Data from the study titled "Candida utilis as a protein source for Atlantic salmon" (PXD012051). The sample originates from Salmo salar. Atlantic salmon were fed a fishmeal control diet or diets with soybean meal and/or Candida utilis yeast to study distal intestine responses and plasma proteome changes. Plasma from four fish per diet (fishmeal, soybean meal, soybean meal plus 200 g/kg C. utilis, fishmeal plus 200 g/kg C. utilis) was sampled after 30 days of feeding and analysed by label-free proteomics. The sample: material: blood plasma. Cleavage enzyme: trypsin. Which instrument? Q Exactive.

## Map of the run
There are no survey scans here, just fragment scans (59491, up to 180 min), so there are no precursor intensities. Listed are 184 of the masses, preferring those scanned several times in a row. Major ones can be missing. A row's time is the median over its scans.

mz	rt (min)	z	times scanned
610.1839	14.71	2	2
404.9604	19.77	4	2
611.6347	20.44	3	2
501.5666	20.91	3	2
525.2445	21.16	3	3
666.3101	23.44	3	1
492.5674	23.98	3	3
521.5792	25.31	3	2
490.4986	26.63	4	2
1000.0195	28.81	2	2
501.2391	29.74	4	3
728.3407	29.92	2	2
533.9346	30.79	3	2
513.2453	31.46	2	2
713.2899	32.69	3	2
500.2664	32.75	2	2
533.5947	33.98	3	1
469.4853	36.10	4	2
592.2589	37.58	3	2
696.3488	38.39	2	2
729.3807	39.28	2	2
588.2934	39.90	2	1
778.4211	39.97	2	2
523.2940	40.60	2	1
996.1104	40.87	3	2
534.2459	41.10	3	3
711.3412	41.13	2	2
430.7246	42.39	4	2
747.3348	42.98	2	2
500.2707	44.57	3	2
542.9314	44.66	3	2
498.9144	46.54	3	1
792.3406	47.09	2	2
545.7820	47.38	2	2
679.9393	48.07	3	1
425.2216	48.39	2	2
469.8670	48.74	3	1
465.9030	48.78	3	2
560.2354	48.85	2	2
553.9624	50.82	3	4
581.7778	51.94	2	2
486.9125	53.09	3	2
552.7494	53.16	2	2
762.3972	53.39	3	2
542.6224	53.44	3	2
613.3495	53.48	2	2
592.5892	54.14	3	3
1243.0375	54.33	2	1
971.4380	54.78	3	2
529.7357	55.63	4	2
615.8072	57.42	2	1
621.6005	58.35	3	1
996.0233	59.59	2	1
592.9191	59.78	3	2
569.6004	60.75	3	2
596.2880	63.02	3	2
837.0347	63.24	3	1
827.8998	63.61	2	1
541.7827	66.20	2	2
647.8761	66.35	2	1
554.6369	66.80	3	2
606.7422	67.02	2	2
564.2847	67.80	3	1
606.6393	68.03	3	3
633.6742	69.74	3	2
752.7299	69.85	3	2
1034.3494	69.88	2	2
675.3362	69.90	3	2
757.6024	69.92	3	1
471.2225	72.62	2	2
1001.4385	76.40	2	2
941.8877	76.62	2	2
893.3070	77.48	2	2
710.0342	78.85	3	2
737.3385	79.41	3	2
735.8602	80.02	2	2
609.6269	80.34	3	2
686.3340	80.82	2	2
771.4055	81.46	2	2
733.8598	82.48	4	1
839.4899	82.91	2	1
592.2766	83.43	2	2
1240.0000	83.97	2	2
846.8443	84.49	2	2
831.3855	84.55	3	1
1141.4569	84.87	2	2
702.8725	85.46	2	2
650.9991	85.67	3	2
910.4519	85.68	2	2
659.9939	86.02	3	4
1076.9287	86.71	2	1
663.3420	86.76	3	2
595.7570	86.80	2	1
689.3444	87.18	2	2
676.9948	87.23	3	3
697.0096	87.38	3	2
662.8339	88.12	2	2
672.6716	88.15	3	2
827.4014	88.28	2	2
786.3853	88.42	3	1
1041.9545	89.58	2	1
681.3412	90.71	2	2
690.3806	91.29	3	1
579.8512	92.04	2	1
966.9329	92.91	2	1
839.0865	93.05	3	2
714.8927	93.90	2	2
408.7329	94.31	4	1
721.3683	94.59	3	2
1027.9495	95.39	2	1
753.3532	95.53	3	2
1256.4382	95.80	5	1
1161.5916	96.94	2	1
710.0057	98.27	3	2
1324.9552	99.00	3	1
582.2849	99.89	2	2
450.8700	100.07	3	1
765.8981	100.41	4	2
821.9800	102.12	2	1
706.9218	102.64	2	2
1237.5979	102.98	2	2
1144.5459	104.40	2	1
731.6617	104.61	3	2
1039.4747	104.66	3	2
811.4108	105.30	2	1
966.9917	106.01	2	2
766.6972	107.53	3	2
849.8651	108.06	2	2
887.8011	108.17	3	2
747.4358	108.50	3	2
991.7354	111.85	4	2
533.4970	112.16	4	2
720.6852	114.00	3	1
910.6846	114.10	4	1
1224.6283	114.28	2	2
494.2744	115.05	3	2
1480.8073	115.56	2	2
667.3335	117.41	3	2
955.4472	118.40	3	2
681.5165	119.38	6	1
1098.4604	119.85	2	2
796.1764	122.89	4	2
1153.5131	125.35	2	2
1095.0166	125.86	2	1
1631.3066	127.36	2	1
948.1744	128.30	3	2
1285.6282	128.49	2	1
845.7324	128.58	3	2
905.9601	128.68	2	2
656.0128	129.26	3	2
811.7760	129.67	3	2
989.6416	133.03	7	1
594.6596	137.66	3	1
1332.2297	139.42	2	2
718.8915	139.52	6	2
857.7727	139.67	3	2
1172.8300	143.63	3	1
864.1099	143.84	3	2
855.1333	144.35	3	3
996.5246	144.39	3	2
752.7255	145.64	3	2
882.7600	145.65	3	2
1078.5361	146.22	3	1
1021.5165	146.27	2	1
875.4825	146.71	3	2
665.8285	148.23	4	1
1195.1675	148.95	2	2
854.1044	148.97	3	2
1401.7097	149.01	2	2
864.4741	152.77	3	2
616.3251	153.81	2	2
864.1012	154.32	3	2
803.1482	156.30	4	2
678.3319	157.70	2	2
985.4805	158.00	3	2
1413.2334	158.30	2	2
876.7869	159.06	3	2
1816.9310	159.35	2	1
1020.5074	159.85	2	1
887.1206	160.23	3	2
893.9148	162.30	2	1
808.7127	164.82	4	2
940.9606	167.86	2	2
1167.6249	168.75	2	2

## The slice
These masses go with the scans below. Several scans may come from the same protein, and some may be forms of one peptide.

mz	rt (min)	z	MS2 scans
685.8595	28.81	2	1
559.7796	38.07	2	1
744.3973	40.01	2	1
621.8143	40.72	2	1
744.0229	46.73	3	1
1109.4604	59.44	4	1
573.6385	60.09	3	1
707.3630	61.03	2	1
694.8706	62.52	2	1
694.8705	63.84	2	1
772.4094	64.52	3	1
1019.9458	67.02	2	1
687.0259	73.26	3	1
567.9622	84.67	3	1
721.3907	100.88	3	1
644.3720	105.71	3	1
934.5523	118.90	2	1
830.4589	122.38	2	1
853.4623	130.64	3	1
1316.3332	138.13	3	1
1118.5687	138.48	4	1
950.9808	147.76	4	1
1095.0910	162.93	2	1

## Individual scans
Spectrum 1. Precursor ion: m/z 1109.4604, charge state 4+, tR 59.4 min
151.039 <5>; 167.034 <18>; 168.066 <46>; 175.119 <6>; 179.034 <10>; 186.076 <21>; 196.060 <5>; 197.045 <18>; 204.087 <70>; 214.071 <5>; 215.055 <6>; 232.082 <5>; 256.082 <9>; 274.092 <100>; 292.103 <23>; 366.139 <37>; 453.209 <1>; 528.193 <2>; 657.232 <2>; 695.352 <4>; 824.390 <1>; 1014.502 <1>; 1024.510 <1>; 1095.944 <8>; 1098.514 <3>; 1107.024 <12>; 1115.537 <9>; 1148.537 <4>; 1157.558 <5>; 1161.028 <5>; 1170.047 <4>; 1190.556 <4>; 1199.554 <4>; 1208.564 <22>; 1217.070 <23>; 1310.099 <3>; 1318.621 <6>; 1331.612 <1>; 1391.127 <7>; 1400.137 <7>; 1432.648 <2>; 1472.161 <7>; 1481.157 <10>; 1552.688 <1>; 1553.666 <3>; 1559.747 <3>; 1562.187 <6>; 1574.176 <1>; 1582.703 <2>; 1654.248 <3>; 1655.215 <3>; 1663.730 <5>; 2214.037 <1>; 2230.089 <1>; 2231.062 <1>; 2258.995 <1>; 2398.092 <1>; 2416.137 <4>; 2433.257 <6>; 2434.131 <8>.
Peak labels: 168.066: oxonium HexNAc-2H2O, 175.119: y1, 186.076: oxonium HexNAc-H2O, 204.087: oxonium HexNAc, 274.092: oxonium NeuAc-H2O, 292.103: oxonium NeuAc, 366.139: oxonium HexHexNAc, 453.209: y3, 528.193: oxonium Hex2HexNAc, 657.232: oxonium HexHexNAcNeuAc, 695.352: y5, 824.390: y6, 1024.510: y8, 1115.537: Y0^2, 1217.070: Y1^2, 1318.621: Y2^2, 1331.612: y10, 1432.648: y11, 2230.089: Y0
Likeliest peptide: QLKENN(HexNAc4Hex5NeuAc2)ATC(cam)FSLENKYDR
Conf.: 0.90
Protein: Leucine-rich repeat-containing protein DDB_G0290503 isoform X1 (LOC106569441, A0ABM3CUI0)

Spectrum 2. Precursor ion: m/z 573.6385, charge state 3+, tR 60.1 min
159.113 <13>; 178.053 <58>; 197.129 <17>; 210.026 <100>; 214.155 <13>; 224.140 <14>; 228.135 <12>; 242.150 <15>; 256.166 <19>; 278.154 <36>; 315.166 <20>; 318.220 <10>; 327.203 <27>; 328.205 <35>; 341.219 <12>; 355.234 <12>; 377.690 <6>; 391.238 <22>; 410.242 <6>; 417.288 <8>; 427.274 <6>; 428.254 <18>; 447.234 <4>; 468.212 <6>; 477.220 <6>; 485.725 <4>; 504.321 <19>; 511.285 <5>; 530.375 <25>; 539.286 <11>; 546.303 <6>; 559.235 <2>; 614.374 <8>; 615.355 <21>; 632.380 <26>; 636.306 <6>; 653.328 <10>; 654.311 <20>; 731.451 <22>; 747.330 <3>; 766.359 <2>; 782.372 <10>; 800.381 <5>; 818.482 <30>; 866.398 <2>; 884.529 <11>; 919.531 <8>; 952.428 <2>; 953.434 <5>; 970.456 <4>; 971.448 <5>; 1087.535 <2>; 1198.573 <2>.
Peak labels: 214.155: a2, 224.140: b2-H2O, 228.135: int. VQ, 242.150: b2, 278.154: y2, 315.166: int. KGE, 341.219: int. VQL, 355.234: int. QLI, 391.238: y3, 410.242: b4-NH3, 428.254: int. LKGE, 485.725: b9-H2O^2, 504.321: y4, 539.286: b5-NH3, 615.355: y5-NH3, 632.380: y5, 653.328: b6-H2O, 654.311: b6-NH3, 731.451: y6, 782.372: b7-H2O, 800.381: b7, 818.482: y7, 919.531: y8, 970.456: b9-H2O, 1087.535: b10, 1198.573: b11-NH3
Likeliest peptide: QLKGEDETSVQLIMK
Conf.: 0.99
Protein: Leucine-rich repeat-containing protein DDB_G0290503 isoform X1 (LOC106569441, A0ABM3CUI0)

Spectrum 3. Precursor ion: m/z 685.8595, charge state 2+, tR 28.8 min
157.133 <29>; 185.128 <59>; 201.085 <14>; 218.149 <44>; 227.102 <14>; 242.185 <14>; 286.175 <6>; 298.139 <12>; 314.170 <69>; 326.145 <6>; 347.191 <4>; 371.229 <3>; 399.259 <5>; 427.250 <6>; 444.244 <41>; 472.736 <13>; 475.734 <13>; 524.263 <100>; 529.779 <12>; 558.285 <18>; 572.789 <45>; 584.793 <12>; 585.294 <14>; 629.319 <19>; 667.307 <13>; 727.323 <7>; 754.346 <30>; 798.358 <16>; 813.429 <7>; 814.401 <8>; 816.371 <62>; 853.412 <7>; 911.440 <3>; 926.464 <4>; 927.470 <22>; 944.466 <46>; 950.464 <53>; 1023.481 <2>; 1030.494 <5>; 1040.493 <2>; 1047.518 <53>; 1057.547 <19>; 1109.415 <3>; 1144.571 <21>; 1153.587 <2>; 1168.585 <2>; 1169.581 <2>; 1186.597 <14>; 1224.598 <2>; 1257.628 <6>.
Peak labels: 157.133: a2, 185.128: b2, 201.085: int. AE, 218.149: y2, 227.102: int. PE, 242.185: int. LK, 286.175: a3, 298.139: int. PEA, 314.170: b3, 347.191: y3, 371.229: int. ELK, 399.259: a4, 427.250: b4, 444.244: y4, 472.736: y8^2, 558.285: y5, 584.793: y10-H2O^2, 585.294: y10-H2O^2+i, 629.319: y11^2, 798.358: y7-H2O, 813.429: b7, 816.371: y7, 927.470: b8, 944.466: y8, 1057.547: y9, 1168.585: y10-H2O, 1169.581: y10-H2O+i, 1186.597: y10, 1224.598: b11, 1257.628: y11
Likeliest peptide: IAELKEENPEAK
Conf.: 0.99
Protein: Leucine-rich repeat-containing protein DDB_G0290503 isoform X1 (LOC106569441, A0ABM3CUI0)

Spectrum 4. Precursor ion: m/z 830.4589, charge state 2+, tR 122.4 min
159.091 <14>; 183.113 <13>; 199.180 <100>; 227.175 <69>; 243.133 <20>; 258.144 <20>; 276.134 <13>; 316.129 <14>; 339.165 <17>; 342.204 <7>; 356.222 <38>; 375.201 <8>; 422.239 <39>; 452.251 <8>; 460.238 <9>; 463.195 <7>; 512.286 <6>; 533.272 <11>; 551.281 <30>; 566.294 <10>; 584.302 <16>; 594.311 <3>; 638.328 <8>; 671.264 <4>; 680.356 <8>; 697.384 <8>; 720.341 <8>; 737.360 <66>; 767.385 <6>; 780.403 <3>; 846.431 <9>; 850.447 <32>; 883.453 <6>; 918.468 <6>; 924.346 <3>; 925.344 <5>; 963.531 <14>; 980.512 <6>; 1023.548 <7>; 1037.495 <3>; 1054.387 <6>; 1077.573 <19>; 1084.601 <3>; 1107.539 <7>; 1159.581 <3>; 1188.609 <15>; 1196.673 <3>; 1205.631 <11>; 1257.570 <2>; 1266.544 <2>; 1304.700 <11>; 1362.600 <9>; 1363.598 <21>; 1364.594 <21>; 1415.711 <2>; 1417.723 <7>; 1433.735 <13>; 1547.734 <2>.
Peak labels: 159.091: Imm-W, 199.180: a2, 227.175: b2, 243.133: int. IE, 258.144: y2-NH3, 276.134: int. FQ, 316.129: int. WE, 342.204: int. IEV, 356.222: b3, 422.239: y3, 463.195: int. WEF, 533.272: y4-H2O, 551.281: y4, 594.311: y9-H2O^2, 680.356: b6-NH3, 697.384: b6, 720.341: y5-NH3, 737.360: y5, 850.447: y6, 963.531: y7, 1077.573: y8, 1188.609: y9-NH3, 1205.631: y9, 1304.700: y10, 1433.735: y11
Likeliest peptide: IIEVQNLIWEFQK
Conf.: 0.99
Protein: Leucine-rich repeat-containing protein DDB_G0290503 isoform X1 (LOC106569441, A0ABM3CUI0)

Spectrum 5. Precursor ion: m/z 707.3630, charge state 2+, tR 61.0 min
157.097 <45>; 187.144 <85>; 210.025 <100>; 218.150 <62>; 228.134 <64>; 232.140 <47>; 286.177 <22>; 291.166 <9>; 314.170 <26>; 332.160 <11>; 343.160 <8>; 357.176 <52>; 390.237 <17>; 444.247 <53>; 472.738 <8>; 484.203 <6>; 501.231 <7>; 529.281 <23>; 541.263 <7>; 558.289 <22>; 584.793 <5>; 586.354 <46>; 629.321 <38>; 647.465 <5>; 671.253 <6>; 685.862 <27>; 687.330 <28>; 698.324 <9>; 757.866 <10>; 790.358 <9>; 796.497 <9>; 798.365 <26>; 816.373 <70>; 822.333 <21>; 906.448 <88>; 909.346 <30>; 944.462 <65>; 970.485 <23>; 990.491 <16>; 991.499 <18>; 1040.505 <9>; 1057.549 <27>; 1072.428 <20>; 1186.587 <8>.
Compared with scan 3, this peptide measures about 43.01 Da heavier. The peaks in common include scan 3's y4, y5, y7, y8, y8^2, y9, y10 and y11^2. Shifted by that mass: scan 3's b2 to 228.134, b3 to 357.176, b8 to 970.485.
Peak labels: 157.097: b1, 218.150: y2, 228.134: b2, 314.170: int. AEL, 357.176: b3, 444.247: y4, 472.738: y8^2, 501.231: int. KEEN, 529.281: y9^2, 541.263: y5-NH3, 558.289: y5, 584.793: y10-H2O^2, 629.321: y11^2, 687.330: y6, 798.365: y7-H2O, 816.373: y7, 944.462: y8, 970.485: b8, 1057.549: y9, 1186.587: y10
Likeliest peptide: (carb)-IAELKEENPEAK
Conf.: 0.90
Protein: Leucine-rich repeat-containing protein DDB_G0290503 isoform X1 (LOC106569441, A0ABM3CUI0)

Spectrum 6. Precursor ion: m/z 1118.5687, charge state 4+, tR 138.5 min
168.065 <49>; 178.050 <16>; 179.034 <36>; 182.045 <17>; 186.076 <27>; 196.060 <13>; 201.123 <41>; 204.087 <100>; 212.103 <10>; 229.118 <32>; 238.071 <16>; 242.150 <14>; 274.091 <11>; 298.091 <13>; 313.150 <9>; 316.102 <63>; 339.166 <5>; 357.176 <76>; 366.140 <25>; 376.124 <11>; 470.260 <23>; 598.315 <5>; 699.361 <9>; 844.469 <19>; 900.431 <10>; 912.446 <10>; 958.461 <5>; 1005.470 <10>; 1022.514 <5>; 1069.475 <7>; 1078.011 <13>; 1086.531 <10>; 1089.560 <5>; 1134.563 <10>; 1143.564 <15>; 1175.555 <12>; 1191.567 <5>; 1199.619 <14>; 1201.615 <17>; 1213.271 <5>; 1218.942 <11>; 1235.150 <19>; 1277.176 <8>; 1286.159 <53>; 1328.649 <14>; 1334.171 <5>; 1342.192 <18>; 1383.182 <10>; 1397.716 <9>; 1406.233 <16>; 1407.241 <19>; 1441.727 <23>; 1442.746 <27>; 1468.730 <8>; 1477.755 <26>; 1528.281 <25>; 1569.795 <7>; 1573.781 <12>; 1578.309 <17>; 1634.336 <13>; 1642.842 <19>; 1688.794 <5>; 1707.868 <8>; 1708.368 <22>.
Peak labels: 201.123: a2, 229.118: b2, 339.166: b3-H2O, 357.176: b3, 470.260: b4, 598.315: b5, 699.361: b6, 844.469: y7, 900.431: y15-NH3^2, 958.461: y16^2, 1022.514: y17^2, 1078.011: y18-NH3^2, 1086.531: y18^2, 1089.560: y38^4, 1134.563: y19-NH3^2, 1199.619: y20^2, 1201.615: y10, 1235.150: y21^2, 1342.192: y23^2, 1397.716: y24-NH3^2, 1406.233: y24^2, 1441.727: y25^2, 1468.730: y26-NH3^2, 1569.795: y28-NH3^2, 1573.781: y13, 1578.309: y28^2, 1688.794: y14, 1707.868: y30^2, 1708.368: y30^2+i
Likeliest peptide: DLQIQTTQQMQTTAAQITALLQQVQDKEDEIDRVQAENK via the M+1 peak
Conf.: 0.95
Protein: Leucine-rich repeat-containing protein DDB_G0290503 isoform X1 (LOC106569441, A0ABM3CUI0)

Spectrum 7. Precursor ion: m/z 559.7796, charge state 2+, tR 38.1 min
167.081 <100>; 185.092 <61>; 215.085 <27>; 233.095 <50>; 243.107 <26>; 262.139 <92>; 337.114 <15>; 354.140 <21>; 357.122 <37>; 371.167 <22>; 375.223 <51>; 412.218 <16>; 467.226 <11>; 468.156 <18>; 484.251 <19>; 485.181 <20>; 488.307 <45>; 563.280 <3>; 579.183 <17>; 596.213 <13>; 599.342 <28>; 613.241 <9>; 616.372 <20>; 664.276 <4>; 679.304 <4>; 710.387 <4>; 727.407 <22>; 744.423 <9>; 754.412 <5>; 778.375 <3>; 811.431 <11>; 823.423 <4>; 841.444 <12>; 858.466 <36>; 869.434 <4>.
Peak labels: 233.095: a2, 243.107: int. NQ, 262.139: y2, 357.122: b3-H2O, 371.167: int. NQQ, 375.223: y3, 484.251: int. NQQL, 485.181: b4-H2O, 488.307: y4, 599.342: y5-NH3, 613.241: b5-H2O, 744.423: y6, 841.444: y7-NH3, 858.466: y7
Likeliest peptide: EMNQQLIDK
Conf.: 0.99
Protein: Leucine-rich repeat-containing protein DDB_G0290503 isoform X1 (LOC106569441, A0ABM3CUI0)

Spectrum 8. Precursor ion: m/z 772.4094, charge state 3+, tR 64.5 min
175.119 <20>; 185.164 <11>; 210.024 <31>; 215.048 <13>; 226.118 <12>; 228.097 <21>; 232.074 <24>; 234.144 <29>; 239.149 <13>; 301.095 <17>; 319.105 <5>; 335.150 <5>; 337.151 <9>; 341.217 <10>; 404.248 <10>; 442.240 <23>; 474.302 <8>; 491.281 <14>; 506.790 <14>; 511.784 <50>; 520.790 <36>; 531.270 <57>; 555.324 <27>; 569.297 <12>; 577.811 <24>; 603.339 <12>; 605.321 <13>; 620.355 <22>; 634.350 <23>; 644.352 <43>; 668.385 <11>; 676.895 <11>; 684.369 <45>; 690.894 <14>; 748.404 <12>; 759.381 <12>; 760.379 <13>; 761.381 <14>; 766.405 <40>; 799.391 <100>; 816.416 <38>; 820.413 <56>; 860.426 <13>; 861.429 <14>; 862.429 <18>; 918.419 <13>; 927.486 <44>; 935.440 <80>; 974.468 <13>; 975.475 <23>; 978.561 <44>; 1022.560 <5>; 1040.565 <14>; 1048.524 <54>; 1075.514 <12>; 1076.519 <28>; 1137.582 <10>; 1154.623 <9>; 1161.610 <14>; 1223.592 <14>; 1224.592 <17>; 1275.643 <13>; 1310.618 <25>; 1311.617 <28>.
Peak labels: 234.144: y2, 239.149: b2-NH3, 341.217: int. INL, 404.248: y4, 442.240: b4, 491.281: y5, 511.784: b9-H2O^2, 520.790: b9^2, 555.324: b5, 569.297: b10-NH3^2, 577.811: b10^2, 605.321: y6, 634.350: b11^2, 684.369: b6, 690.894: b12^2, 748.404: b13^2, 766.405: parent-H2O^3, 799.391: b7, 820.413: y8, 918.419: y9-NH3, 927.486: b8, 935.440: y9, 1022.560: b9-H2O, 1040.565: b9, 1048.524: y10, 1137.582: b10-NH3, 1154.623: b10, 1161.610: y11, 1275.643: y12
Likeliest peptide: VRGELEDKINLLN(deam)SQNSGISK
Conf.: 0.99
Protein: Leucine-rich repeat-containing protein DDB_G0290503 isoform X1 (LOC106569441, A0ABM3CUI0)

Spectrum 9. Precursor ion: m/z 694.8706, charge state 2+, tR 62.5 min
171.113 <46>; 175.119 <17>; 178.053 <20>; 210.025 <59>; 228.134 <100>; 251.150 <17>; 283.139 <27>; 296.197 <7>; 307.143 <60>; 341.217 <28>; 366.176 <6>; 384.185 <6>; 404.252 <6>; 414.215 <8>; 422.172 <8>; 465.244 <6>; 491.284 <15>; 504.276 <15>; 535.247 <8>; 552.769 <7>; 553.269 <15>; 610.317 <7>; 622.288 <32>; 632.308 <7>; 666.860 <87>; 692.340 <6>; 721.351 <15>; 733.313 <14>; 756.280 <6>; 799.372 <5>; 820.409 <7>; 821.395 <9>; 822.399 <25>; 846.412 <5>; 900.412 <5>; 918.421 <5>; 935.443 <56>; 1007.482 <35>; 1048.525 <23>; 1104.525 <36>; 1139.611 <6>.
Relative to scan 8, the neutral mass is about 926.48 Da lighter. The peaks in common include scan 8's y4, y5, y9 and y10.
Peak labels: 228.134: b2, 341.217: b3, 404.252: y4, 491.284: y5, 821.395: y8, 918.421: y9-NH3, 935.443: y9, 1048.525: y10
Likeliest peptide: INLLNSQN(deam)SGISK
Conf.: 0.65
Other candidates: INLLNSQ(deam)NSGISK, 0.15; INLLN(deam)SQNSGISK, 0.15
The doubt is over which residue is modified.
Protein: Leucine-rich repeat-containing protein DDB_G0290503 isoform X1 (LOC106569441, A0ABM3CUI0)

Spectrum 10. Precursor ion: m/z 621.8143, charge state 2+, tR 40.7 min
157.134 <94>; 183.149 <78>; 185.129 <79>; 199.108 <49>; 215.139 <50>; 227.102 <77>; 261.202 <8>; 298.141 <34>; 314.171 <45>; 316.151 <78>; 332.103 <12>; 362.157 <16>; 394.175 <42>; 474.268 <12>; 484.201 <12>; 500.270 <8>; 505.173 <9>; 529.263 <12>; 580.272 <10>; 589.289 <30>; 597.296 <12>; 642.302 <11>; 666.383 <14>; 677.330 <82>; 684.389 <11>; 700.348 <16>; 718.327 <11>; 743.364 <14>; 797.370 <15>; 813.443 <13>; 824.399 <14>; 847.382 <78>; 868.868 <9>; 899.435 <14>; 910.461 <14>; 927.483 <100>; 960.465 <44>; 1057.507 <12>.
Compared with scan 3, this peptide measures about 128.09 Da lighter. Recurring here: that scan's b2, b3, b7 and b8. Moved by the same mass: that scan's y4 to 316.151 (y3 here).
Peak labels: 157.134: a2, 185.129: b2, 298.141: y3-H2O, 314.171: b3, 316.151: y3, 500.270: int. ELKE, 666.383: b6-H2O, 684.389: b6, 813.443: b7, 910.461: b8-NH3, 927.483: b8
Likeliest peptide: IAELKEENPEA
Conf.: 0.99
Protein: Leucine-rich repeat-containing protein DDB_G0290503 isoform X1 (LOC106569441, A0ABM3CUI0)

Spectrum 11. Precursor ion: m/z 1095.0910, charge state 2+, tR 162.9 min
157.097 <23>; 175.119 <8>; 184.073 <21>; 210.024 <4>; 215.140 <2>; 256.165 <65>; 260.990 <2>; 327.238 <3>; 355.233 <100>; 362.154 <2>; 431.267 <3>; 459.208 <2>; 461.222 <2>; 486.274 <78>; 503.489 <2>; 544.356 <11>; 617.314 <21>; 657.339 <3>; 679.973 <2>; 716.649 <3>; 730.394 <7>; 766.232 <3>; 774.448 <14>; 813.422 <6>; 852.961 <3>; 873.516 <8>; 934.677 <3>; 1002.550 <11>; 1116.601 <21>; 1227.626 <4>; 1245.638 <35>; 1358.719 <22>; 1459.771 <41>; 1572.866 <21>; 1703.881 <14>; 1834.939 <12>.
Peak labels: 157.097: b1, 175.119: y1, 215.140: int. IT, 256.165: b2, 327.238: a3, 355.233: b3, 362.154: int. VMM, 431.267: y3, 459.208: int. EVTE, 461.222: int. VVMM, 486.274: b4, 544.356: y4, 617.314: b5, 730.394: b6, 774.448: y6, 873.516: y7, 1002.550: y8, 1116.601: y9, 1227.626: y10-H2O, 1245.638: y10, 1358.719: y11, 1459.771: y12, 1572.866: y13, 1703.881: y14, 1834.939: y15
Likeliest peptide: (carb)-IVVMMITLENEVTELQKR
Conf.: 0.90
Protein: Leucine-rich repeat-containing protein DDB_G0290503 isoform X1 (LOC106569441, A0ABM3CUI0)

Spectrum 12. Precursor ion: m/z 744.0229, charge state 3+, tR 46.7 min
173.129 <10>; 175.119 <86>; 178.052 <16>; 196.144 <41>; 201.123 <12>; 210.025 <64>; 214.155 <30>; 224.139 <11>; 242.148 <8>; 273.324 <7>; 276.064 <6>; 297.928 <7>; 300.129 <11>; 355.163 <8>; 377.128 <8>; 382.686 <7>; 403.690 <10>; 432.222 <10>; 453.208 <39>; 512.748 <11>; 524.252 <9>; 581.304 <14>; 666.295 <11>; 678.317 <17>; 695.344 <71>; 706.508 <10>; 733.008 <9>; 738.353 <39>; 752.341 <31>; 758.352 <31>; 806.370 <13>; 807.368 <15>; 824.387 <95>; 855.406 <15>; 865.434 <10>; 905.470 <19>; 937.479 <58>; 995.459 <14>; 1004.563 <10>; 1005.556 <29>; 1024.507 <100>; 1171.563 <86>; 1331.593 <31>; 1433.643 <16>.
Peak labels: 173.129: int. SL-CO, 175.119: y1, 201.123: int. SL, 214.155: a2, 224.139: b2-H2O, 242.148: b2, 300.129: int. NNA, 403.690: y6-H2O^2, 453.208: y3, 512.748: y8^2, 581.304: y4, 666.295: y10^2, 678.317: y5-NH3, 695.344: y5, 738.353: parent-NH3^3, 752.341: y12^2, 806.370: y6-H2O, 807.368: y6-NH3, 824.387: y6, 937.479: y7, 1024.507: y8, 1171.563: y9, 1331.593: y10
Likeliest peptide: QLKENNATC(cam)FSLENKYDR
Conf.: 0.99
Protein: Leucine-rich repeat-containing protein DDB_G0290503 isoform X1 (LOC106569441, A0ABM3CUI0)

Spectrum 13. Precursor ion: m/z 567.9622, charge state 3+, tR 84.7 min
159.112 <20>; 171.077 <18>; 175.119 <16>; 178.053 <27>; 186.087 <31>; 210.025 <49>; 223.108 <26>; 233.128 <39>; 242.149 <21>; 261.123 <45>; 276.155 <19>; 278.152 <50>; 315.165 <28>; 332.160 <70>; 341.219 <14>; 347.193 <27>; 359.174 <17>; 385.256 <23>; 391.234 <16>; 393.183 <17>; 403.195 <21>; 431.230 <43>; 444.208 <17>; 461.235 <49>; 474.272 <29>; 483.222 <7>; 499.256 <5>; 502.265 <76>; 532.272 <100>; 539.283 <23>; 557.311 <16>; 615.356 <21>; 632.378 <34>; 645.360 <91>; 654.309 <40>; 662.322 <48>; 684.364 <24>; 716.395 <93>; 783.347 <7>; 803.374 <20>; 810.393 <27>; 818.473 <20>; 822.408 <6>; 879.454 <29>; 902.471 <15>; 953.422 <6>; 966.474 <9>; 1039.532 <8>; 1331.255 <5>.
Compared with scan 2, this peptide measures about 17.03 Da lighter. The peaks in common include that scan's y2, y3, y5 and y7. Shifted by that mass: scan 2's b7 to 783.347.
Peak labels: 261.123: y2-NH3, 278.152: y2, 391.234: y3, 539.283: b5, 615.356: y5-NH3, 632.378: y5, 654.309: b6, 783.347: b7, 818.473: y7, 953.422: b9-H2O
Likeliest peptide: (pyro)-QLKGEDETSVQLIMK
Conf.: 0.99
Protein: Leucine-rich repeat-containing protein DDB_G0290503 isoform X1 (LOC106569441, A0ABM3CUI0)

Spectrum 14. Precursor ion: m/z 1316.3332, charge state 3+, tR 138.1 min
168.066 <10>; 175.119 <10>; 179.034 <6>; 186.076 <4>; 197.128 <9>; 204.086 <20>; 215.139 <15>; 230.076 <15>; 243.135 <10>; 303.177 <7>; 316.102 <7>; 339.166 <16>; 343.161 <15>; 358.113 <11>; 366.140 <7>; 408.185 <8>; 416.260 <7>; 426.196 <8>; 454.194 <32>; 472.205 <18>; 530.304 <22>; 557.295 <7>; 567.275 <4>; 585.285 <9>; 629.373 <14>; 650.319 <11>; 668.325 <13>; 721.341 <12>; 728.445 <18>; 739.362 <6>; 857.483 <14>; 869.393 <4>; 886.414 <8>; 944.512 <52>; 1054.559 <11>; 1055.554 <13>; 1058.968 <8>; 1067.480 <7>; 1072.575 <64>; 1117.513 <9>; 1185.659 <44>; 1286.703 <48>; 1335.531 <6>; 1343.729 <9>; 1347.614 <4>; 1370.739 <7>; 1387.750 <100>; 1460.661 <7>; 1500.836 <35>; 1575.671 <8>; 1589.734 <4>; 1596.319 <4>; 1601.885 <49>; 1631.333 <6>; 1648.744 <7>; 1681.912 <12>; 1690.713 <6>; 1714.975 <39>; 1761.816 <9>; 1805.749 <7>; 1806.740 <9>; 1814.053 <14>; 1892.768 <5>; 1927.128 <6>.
Peak labels: 175.119: y1, 215.139: a2, 230.076: int. ND, 243.135: b2, 303.177: y2, 339.166: b3-H2O, 343.161: int. LND, 416.260: y3, 454.194: b4-H2O, 472.205: b4, 530.304: y4, 557.295: a5, 567.275: b5-H2O, 585.285: b5, 629.373: y5, 668.325: b6-H2O, 728.445: y6, 739.362: b7-H2O, 857.483: y7, 869.393: b8-NH3, 886.414: b8, 944.512: y8, 1054.559: y9-H2O, 1055.554: y9-NH3, 1058.968: b19-NH3^2, 1067.480: b19^2, 1072.575: y9, 1185.659: y10, 1286.703: y11, 1343.729: y24^2, 1370.739: y12-NH3, 1387.750: y12, 1460.661: b13, 1500.836: y13, 1575.671: b14, 1601.885: y14, 1631.333: y29^2, 1690.713: b15, 1714.975: y15, 1805.749: b16, 1806.740: b16+i, 1814.053: y16, 1892.768: b17, 1927.128: y17
Likeliest peptide: ELNDLTAEMEDKADDDSKLVLTITTLQSEVVNLQR
Conf.: 0.99
Protein: Leucine-rich repeat-containing protein DDB_G0290503 isoform X1 (LOC106569441, A0ABM3CUI0)

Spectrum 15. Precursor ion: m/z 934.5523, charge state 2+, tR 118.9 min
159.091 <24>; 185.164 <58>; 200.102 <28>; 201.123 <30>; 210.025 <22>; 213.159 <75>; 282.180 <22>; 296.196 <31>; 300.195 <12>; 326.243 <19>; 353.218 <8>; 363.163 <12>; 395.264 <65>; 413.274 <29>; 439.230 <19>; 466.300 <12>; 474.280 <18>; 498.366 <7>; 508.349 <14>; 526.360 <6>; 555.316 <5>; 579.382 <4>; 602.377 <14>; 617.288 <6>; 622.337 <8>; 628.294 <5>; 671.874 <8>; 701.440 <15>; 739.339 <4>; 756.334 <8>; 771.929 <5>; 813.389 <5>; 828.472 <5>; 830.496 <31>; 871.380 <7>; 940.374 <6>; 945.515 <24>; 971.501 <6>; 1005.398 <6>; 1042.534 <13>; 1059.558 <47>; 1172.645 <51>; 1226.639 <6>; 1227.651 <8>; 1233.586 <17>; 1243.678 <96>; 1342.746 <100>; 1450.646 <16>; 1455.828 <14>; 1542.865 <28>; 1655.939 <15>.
Peak labels: 159.091: Imm-W, 185.164: a2, 201.123: int. LS, 213.159: b2, 326.243: b3, 395.264: b4-H2O, 413.274: b4, 474.280: y3, 498.366: a5, 508.349: b5-H2O, 526.360: b5, 602.377: y4, 622.337: y10^2, 671.874: y11^2, 701.440: y5, 771.929: y13^2, 828.472: y14^2, 830.496: y6, 945.515: y7, 1042.534: y8-NH3, 1059.558: y8, 1172.645: y9, 1226.639: y10-NH3, 1227.651: y10-NH3+i, 1243.678: y10, 1342.746: y11, 1455.828: y12, 1542.865: y13, 1655.939: y14
Likeliest peptide: LVLSIVALNDEVKWLR
Conf.: 0.99
Protein: Leucine-rich repeat-containing protein DDB_G0290503 isoform X1 (LOC106569441, A0ABM3CUI0)

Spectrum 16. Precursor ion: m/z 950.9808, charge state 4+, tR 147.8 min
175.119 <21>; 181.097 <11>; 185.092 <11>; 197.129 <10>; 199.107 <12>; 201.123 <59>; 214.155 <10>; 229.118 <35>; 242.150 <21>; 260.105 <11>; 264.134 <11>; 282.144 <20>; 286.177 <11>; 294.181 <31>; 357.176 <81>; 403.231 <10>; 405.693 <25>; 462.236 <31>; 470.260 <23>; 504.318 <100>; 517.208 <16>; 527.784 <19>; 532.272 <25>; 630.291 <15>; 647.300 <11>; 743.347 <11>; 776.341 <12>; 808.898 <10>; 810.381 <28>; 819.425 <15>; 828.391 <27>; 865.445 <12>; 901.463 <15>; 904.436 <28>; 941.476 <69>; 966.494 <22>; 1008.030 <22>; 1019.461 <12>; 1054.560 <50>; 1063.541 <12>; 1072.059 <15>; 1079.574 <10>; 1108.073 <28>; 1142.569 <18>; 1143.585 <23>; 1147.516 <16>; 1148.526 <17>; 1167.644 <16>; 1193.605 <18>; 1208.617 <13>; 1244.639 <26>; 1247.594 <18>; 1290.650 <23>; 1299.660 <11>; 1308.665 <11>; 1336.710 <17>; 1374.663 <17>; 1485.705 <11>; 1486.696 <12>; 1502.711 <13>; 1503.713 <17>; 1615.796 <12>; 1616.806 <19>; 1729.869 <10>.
Peak labels: 175.119: y1, 201.123: a2, 229.118: b2, 286.177: int. ITA, 357.176: b3, 403.231: y3, 470.260: b4, 532.272: y4, 647.300: y5, 743.347: y12-NH3^2, 776.341: y6, 904.436: y7, 1019.461: y8, 1147.516: y9, 1148.526: y9+i, 1374.663: y11, 1502.711: y12, 1503.713: y12+i, 1615.796: y13, 1616.806: y13+i
Likeliest peptide: DLQIQTTQQMQTTAAQITALLQQVQDKEDEIDR
Conf.: 0.90
Protein: Leucine-rich repeat-containing protein DDB_G0290503 isoform X1 (LOC106569441, A0ABM3CUI0)

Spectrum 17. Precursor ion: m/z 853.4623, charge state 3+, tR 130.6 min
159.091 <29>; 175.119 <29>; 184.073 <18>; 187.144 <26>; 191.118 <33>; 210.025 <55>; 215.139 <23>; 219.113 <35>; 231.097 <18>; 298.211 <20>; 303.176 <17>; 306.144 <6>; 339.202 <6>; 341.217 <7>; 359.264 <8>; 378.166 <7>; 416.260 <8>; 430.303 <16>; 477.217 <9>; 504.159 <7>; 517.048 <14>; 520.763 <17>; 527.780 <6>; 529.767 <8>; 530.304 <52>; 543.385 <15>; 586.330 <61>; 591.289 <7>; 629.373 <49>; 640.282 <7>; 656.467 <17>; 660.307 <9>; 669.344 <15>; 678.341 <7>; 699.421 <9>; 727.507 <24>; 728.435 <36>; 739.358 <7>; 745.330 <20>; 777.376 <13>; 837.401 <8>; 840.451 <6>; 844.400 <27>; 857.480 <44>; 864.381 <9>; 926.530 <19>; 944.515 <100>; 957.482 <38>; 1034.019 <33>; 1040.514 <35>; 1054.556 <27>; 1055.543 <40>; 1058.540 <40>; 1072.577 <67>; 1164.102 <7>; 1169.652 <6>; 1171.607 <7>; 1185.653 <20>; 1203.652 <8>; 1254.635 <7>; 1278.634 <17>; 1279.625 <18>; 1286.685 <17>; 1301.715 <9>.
Compared with scan 14, this peptide measures about 1388.61 Da lighter. The peaks in common include that scan's y4, y5, y6, y7, y8, y9, y10 and y11. Shifted by that mass: that scan's b17 to 504.159 (b5 here).
Peak labels: 175.119: y1, 187.144: int. LT-CO, 215.139: int. LT, 303.176: y2, 416.260: y3, 504.159: b5, 520.763: b10-H2O^2, 527.780: y9-H2O^2, 529.767: b10^2, 530.304: y4, 629.373: y5, 728.435: y6, 745.330: b7, 840.451: y7-NH3, 844.400: b8, 857.480: y7, 944.515: y8, 957.482: b9, 1040.514: b10-H2O, 1054.556: y9-H2O, 1055.543: y9-NH3, 1058.540: b10, 1072.577: y9, 1171.607: b11, 1185.653: y10, 1254.635: b12-H2O, 1286.685: y11
Likeliest peptide: ADDDSKLVLTITTLQSEVVNLQR
Conf.: 0.99
Protein: Leucine-rich repeat-containing protein DDB_G0290503 isoform X1 (LOC106569441, A0ABM3CUI0)

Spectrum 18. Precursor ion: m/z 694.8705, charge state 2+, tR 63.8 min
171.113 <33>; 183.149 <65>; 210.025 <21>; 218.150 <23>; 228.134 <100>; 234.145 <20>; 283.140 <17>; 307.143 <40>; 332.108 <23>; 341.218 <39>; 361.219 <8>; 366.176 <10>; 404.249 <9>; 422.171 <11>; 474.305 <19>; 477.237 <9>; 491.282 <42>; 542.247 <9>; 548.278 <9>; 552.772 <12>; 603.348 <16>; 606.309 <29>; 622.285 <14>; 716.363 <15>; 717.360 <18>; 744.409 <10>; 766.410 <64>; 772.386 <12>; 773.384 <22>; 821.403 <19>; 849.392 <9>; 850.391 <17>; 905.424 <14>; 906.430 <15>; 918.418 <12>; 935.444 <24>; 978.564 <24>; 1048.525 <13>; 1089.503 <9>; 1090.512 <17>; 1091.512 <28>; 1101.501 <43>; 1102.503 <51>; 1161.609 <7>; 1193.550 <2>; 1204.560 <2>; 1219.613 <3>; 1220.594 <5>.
Compared with scan 8, this peptide measures about 926.48 Da lighter. Recurring here: that scan's y2, y4, y5, y9, y10 and y11.
Peak labels: 228.134: b2, 234.145: y2, 341.218: b3, 404.249: y4, 491.282: y5, 606.309: y6, 716.363: y7-H2O, 766.410: b7-NH3, 821.403: y8, 918.418: y9-NH3, 935.444: y9, 1048.525: y10, 1161.609: y11
Likeliest peptide: INLLNSQN(deam)SGISK
Conf.: 0.98
Protein: Leucine-rich repeat-containing protein DDB_G0290503 isoform X1 (LOC106569441, A0ABM3CUI0)

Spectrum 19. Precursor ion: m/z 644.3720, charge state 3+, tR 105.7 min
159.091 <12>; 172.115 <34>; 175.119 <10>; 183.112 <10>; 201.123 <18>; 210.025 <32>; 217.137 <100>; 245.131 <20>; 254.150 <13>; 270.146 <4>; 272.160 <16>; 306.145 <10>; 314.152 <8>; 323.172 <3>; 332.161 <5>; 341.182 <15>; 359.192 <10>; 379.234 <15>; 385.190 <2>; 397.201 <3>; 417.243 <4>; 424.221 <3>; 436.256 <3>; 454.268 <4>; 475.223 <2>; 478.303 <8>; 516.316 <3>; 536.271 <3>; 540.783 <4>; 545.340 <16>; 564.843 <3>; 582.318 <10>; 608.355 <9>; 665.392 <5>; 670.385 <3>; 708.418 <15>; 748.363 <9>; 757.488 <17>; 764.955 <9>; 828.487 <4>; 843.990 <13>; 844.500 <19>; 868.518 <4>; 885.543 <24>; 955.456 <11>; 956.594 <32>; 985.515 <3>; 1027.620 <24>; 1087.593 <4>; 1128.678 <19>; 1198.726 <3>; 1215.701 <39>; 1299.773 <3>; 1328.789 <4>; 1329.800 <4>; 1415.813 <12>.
Peak labels: 183.112: int. LS-H2O, 201.123: int. LS, 217.137: a2, 245.131: b2, 254.150: int. LSA-H2O, 272.160: int. LSA, 314.152: b3-H2O, 332.161: b3, 359.192: int. SALS, 385.190: b4-H2O, 545.340: y4, 564.843: y10^2, 608.355: y11^2, 708.418: y13^2, 757.488: y6, 764.955: y14^2, 828.487: b16^2, 843.990: y16^2, 868.518: y7-NH3, 885.543: y7, 956.594: y8, 1027.620: y9, 1128.678: y10, 1215.701: y11, 1328.789: y12, 1329.800: y12+i, 1415.813: y13
Likeliest peptide: MLSALSLSTAAQIVRLEK
Conf.: 0.99
Protein: Leucine-rich repeat-containing protein DDB_G0290503 isoform X1 (LOC106569441, A0ABM3CUI0)

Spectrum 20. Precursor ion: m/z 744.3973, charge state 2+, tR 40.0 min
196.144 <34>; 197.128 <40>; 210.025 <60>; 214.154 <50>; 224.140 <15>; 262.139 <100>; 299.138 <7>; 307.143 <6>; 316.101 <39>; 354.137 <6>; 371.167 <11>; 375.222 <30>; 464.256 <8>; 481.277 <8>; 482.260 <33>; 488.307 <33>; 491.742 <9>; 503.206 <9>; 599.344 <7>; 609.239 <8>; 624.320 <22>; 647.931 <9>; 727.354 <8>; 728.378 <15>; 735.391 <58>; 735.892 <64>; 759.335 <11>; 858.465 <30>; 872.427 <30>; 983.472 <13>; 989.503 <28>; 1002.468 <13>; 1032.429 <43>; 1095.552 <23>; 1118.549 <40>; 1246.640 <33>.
Against scan 7, the neutral mass is about 369.24 Da heavier. The peaks in common include that scan's y2, y3, y4 and y7.
Peak labels: 214.154: a2, 224.140: b2-H2O, 262.139: y2, 371.167: int. NQQ, 375.222: y3, 481.277: b4-H2O, 482.260: b4-NH3, 488.307: y4, 491.742: b8-H2O^2, 735.391: parent-H2O^2, 735.892: parent-H2O^2+i, 858.465: y7, 872.427: b7, 989.503: y8, 1095.552: b9-H2O, 1118.549: y9, 1246.640: y10
Likeliest peptide: QLKEMNQQLIDK
Conf.: 0.99
Protein: Leucine-rich repeat-containing protein DDB_G0290503 isoform X1 (LOC106569441, A0ABM3CUI0)

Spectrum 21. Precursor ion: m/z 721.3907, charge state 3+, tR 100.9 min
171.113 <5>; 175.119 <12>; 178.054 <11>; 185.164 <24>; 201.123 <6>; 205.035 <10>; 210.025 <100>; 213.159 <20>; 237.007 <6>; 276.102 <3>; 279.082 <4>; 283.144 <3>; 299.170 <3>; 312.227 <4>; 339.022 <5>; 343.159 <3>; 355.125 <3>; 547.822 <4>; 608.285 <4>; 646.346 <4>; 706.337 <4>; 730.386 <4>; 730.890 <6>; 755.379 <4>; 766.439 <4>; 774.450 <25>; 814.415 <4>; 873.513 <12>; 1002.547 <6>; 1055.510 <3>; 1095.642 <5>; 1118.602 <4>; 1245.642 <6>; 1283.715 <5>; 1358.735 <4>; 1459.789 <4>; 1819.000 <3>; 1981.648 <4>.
Compared with scan 11, the neutral mass is about 27.02 Da lighter. The peaks in common include scan 11's y1, y6, y7, y8, y10, y11 and y12.
Peak labels: 175.119: y1, 185.164: a2, 213.159: b2, 312.227: b3, 343.159: int. NEV, 730.386: y12^2, 730.890: y12^2+i, 774.450: y6, 873.513: y7, 1002.547: y8, 1245.642: y10, 1358.735: y11, 1459.789: y12
Likeliest peptide: IVVM(ox)MITLENEVTELQKR
Conf.: 0.60
Other candidates: IVVMM(ox)ITLENEVTELQKR, 0.35
The doubt is over which residue is modified.
Protein: Leucine-rich repeat-containing protein DDB_G0290503 isoform X1 (LOC106569441, A0ABM3CUI0)

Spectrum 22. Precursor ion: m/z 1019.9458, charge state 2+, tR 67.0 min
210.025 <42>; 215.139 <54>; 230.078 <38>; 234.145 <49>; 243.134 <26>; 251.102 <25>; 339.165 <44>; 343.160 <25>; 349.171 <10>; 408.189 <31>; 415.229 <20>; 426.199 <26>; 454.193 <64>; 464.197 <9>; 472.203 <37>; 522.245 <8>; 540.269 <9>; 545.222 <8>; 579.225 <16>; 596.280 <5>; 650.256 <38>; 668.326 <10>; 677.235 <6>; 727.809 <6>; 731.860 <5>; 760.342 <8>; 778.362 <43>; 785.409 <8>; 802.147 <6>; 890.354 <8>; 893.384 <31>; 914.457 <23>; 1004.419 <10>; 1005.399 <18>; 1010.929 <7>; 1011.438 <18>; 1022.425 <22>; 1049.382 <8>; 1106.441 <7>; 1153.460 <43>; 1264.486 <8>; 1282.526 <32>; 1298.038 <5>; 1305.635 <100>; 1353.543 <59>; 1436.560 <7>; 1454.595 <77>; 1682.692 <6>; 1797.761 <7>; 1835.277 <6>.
Peak labels: 215.139: a2, 230.078: int. ND, 234.145: y2, 243.134: b2, 339.165: b3-H2O, 343.160: int. LND, 349.171: y3, 454.193: b4-H2O, 464.197: y4, 472.203: b4, 579.225: y5, 650.256: y6, 668.326: b6-H2O, 727.809: y13^2, 760.342: y7-H2O, 778.362: y7, 890.354: y16-NH3^2, 893.384: y8, 1004.419: y9-H2O, 1005.399: y9-NH3, 1010.929: parent-H2O^2, 1011.438: parent-NH3^2, 1022.425: y9, 1153.460: y10, 1264.486: y11-H2O, 1353.543: y12, 1454.595: y13, 1682.692: y15
Likeliest peptide: ELNDLTAEMEDKADDDSK
Conf.: 0.99
Protein: Leucine-rich repeat-containing protein DDB_G0290503 isoform X1 (LOC106569441, A0ABM3CUI0)

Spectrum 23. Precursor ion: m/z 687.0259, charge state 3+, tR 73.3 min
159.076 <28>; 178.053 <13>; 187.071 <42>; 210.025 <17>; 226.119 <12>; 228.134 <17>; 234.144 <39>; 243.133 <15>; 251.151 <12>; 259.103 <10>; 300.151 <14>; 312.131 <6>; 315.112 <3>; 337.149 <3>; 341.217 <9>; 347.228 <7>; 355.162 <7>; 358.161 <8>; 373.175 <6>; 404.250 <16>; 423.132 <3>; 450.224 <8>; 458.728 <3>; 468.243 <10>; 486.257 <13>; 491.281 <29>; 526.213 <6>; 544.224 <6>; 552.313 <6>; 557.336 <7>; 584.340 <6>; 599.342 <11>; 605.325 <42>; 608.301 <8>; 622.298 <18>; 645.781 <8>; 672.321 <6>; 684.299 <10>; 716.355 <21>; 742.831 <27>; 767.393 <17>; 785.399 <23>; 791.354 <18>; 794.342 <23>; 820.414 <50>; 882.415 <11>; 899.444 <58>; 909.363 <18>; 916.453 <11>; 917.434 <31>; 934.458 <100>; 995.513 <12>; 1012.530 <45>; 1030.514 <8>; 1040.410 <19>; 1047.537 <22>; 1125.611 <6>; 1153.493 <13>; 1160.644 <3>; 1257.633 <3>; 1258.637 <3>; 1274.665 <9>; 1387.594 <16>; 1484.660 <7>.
Relative to scan 8, this peptide measures about 256.15 Da lighter. The peaks in common include that scan's y2, y4, y5, y6 and y8.
Peak labels: 159.076: a2, 187.071: b2, 228.134: int. IN, 234.144: y2, 243.133: int. EL, 259.103: int. NSG, 300.151: b3, 341.217: int. INL, 347.228: y3, 358.161: int. LED, 404.250: y4, 450.224: b8^2, 458.728: y9-H2O^2, 486.257: int. LEDK, 491.281: y5, 526.213: b5-H2O, 544.224: b5, 605.325: y6, 672.321: b6, 716.355: y7-NH3, 767.393: b7-H2O, 785.399: b7, 820.414: y8, 882.415: b8-NH3, 899.444: b8, 916.453: y9-H2O, 917.434: y9-NH3, 934.458: y9, 995.513: b9-NH3, 1012.530: b9, 1030.514: y10-NH3, 1047.537: y10, 1125.611: b10, 1257.633: y12-NH3, 1258.637: y12-NH3+i, 1274.665: y12
Likeliest peptide: GELEDKINLLNSQNSGISK
Conf.: 0.99
Protein: Leucine-rich repeat-containing protein DDB_G0290503 isoform X1 (LOC106569441, A0ABM3CUI0)

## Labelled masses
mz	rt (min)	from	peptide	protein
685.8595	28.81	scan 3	IAELKEENPEAK	Leucine-rich repeat-containing protein DDB_G0290503 isoform X1 (A0ABM3CUI0)
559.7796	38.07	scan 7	EMNQQLIDK	Leucine-rich repeat-containing protein DDB_G0290503 isoform X1 (A0ABM3CUI0)
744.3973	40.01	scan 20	QLKEMNQQLIDK	Leucine-rich repeat-containing protein DDB_G0290503 isoform X1 (A0ABM3CUI0)
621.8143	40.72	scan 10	IAELKEENPEA	Leucine-rich repeat-containing protein DDB_G0290503 isoform X1 (A0ABM3CUI0)
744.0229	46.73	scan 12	QLKENNATC(cam)FSLENKYDR	Leucine-rich repeat-containing protein DDB_G0290503 isoform X1 (A0ABM3CUI0)
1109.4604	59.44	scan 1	QLKENN(HexNAc4Hex5NeuAc2)ATC(cam)FSLENKYDR	Leucine-rich repeat-containing protein DDB_G0290503 isoform X1 (A0ABM3CUI0)
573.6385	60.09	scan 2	QLKGEDETSVQLIMK	Leucine-rich repeat-containing protein DDB_G0290503 isoform X1 (A0ABM3CUI0)
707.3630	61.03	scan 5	(carb)-IAELKEENPEAK	Leucine-rich repeat-containing protein DDB_G0290503 isoform X1 (A0ABM3CUI0)
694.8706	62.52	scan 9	INLLNSQN(deam)SGISK (site uncertain)	Leucine-rich repeat-containing protein DDB_G0290503 isoform X1 (A0ABM3CUI0)
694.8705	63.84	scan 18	INLLNSQN(deam)SGISK	Leucine-rich repeat-containing protein DDB_G0290503 isoform X1 (A0ABM3CUI0)
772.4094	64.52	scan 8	VRGELEDKINLLN(deam)SQNSGISK	Leucine-rich repeat-containing protein DDB_G0290503 isoform X1 (A0ABM3CUI0)
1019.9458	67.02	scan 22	ELNDLTAEMEDKADDDSK	Leucine-rich repeat-containing protein DDB_G0290503 isoform X1 (A0ABM3CUI0)
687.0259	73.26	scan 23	GELEDKINLLNSQNSGISK	Leucine-rich repeat-containing protein DDB_G0290503 isoform X1 (A0ABM3CUI0)
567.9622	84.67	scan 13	(pyro)-QLKGEDETSVQLIMK	Leucine-rich repeat-containing protein DDB_G0290503 isoform X1 (A0ABM3CUI0)
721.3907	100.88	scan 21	IVVM(ox)MITLENEVTELQKR (site uncertain)	Leucine-rich repeat-containing protein DDB_G0290503 isoform X1 (A0ABM3CUI0)
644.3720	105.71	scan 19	MLSALSLSTAAQIVRLEK	Leucine-rich repeat-containing protein DDB_G0290503 isoform X1 (A0ABM3CUI0)
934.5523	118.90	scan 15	LVLSIVALNDEVKWLR	Leucine-rich repeat-containing protein DDB_G0290503 isoform X1 (A0ABM3CUI0)
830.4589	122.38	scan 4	IIEVQNLIWEFQK	Leucine-rich repeat-containing protein DDB_G0290503 isoform X1 (A0ABM3CUI0)
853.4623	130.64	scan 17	ADDDSKLVLTITTLQSEVVNLQR	Leucine-rich repeat-containing protein DDB_G0290503 isoform X1 (A0ABM3CUI0)
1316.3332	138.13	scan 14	ELNDLTAEMEDKADDDSKLVLTITTLQSEVVNLQR	Leucine-rich repeat-containing protein DDB_G0290503 isoform X1 (A0ABM3CUI0)
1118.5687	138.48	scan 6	DLQIQTTQQMQTTAAQITALLQQVQDKEDEIDRVQAENK via the M+1 peak	Leucine-rich repeat-containing protein DDB_G0290503 isoform X1 (A0ABM3CUI0)
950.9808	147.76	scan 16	DLQIQTTQQMQTTAAQITALLQQVQDKEDEIDR	Leucine-rich repeat-containing protein DDB_G0290503 isoform X1 (A0ABM3CUI0)
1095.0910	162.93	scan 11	(carb)-IVVMMITLENEVTELQKR	Leucine-rich repeat-containing protein DDB_G0290503 isoform X1 (A0ABM3CUI0)

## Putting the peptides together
- Scans 1, 2, 3, 4, 5, 6, 7, 8, 9, 10, 11, 12, 13, 14, 15, 16, 17, 18, 19, 20, 21, 22 and 23: 18 peptides of Leucine-rich repeat-containing protein DDB_G0290503 isoform X1 (LOC106569441, A0ABM3CUI0). These scans cover residues 272-289, 307-318, 380-394, 404-442, 447-501, 547-559, 576-628 and 664-675 of its 2322 residues.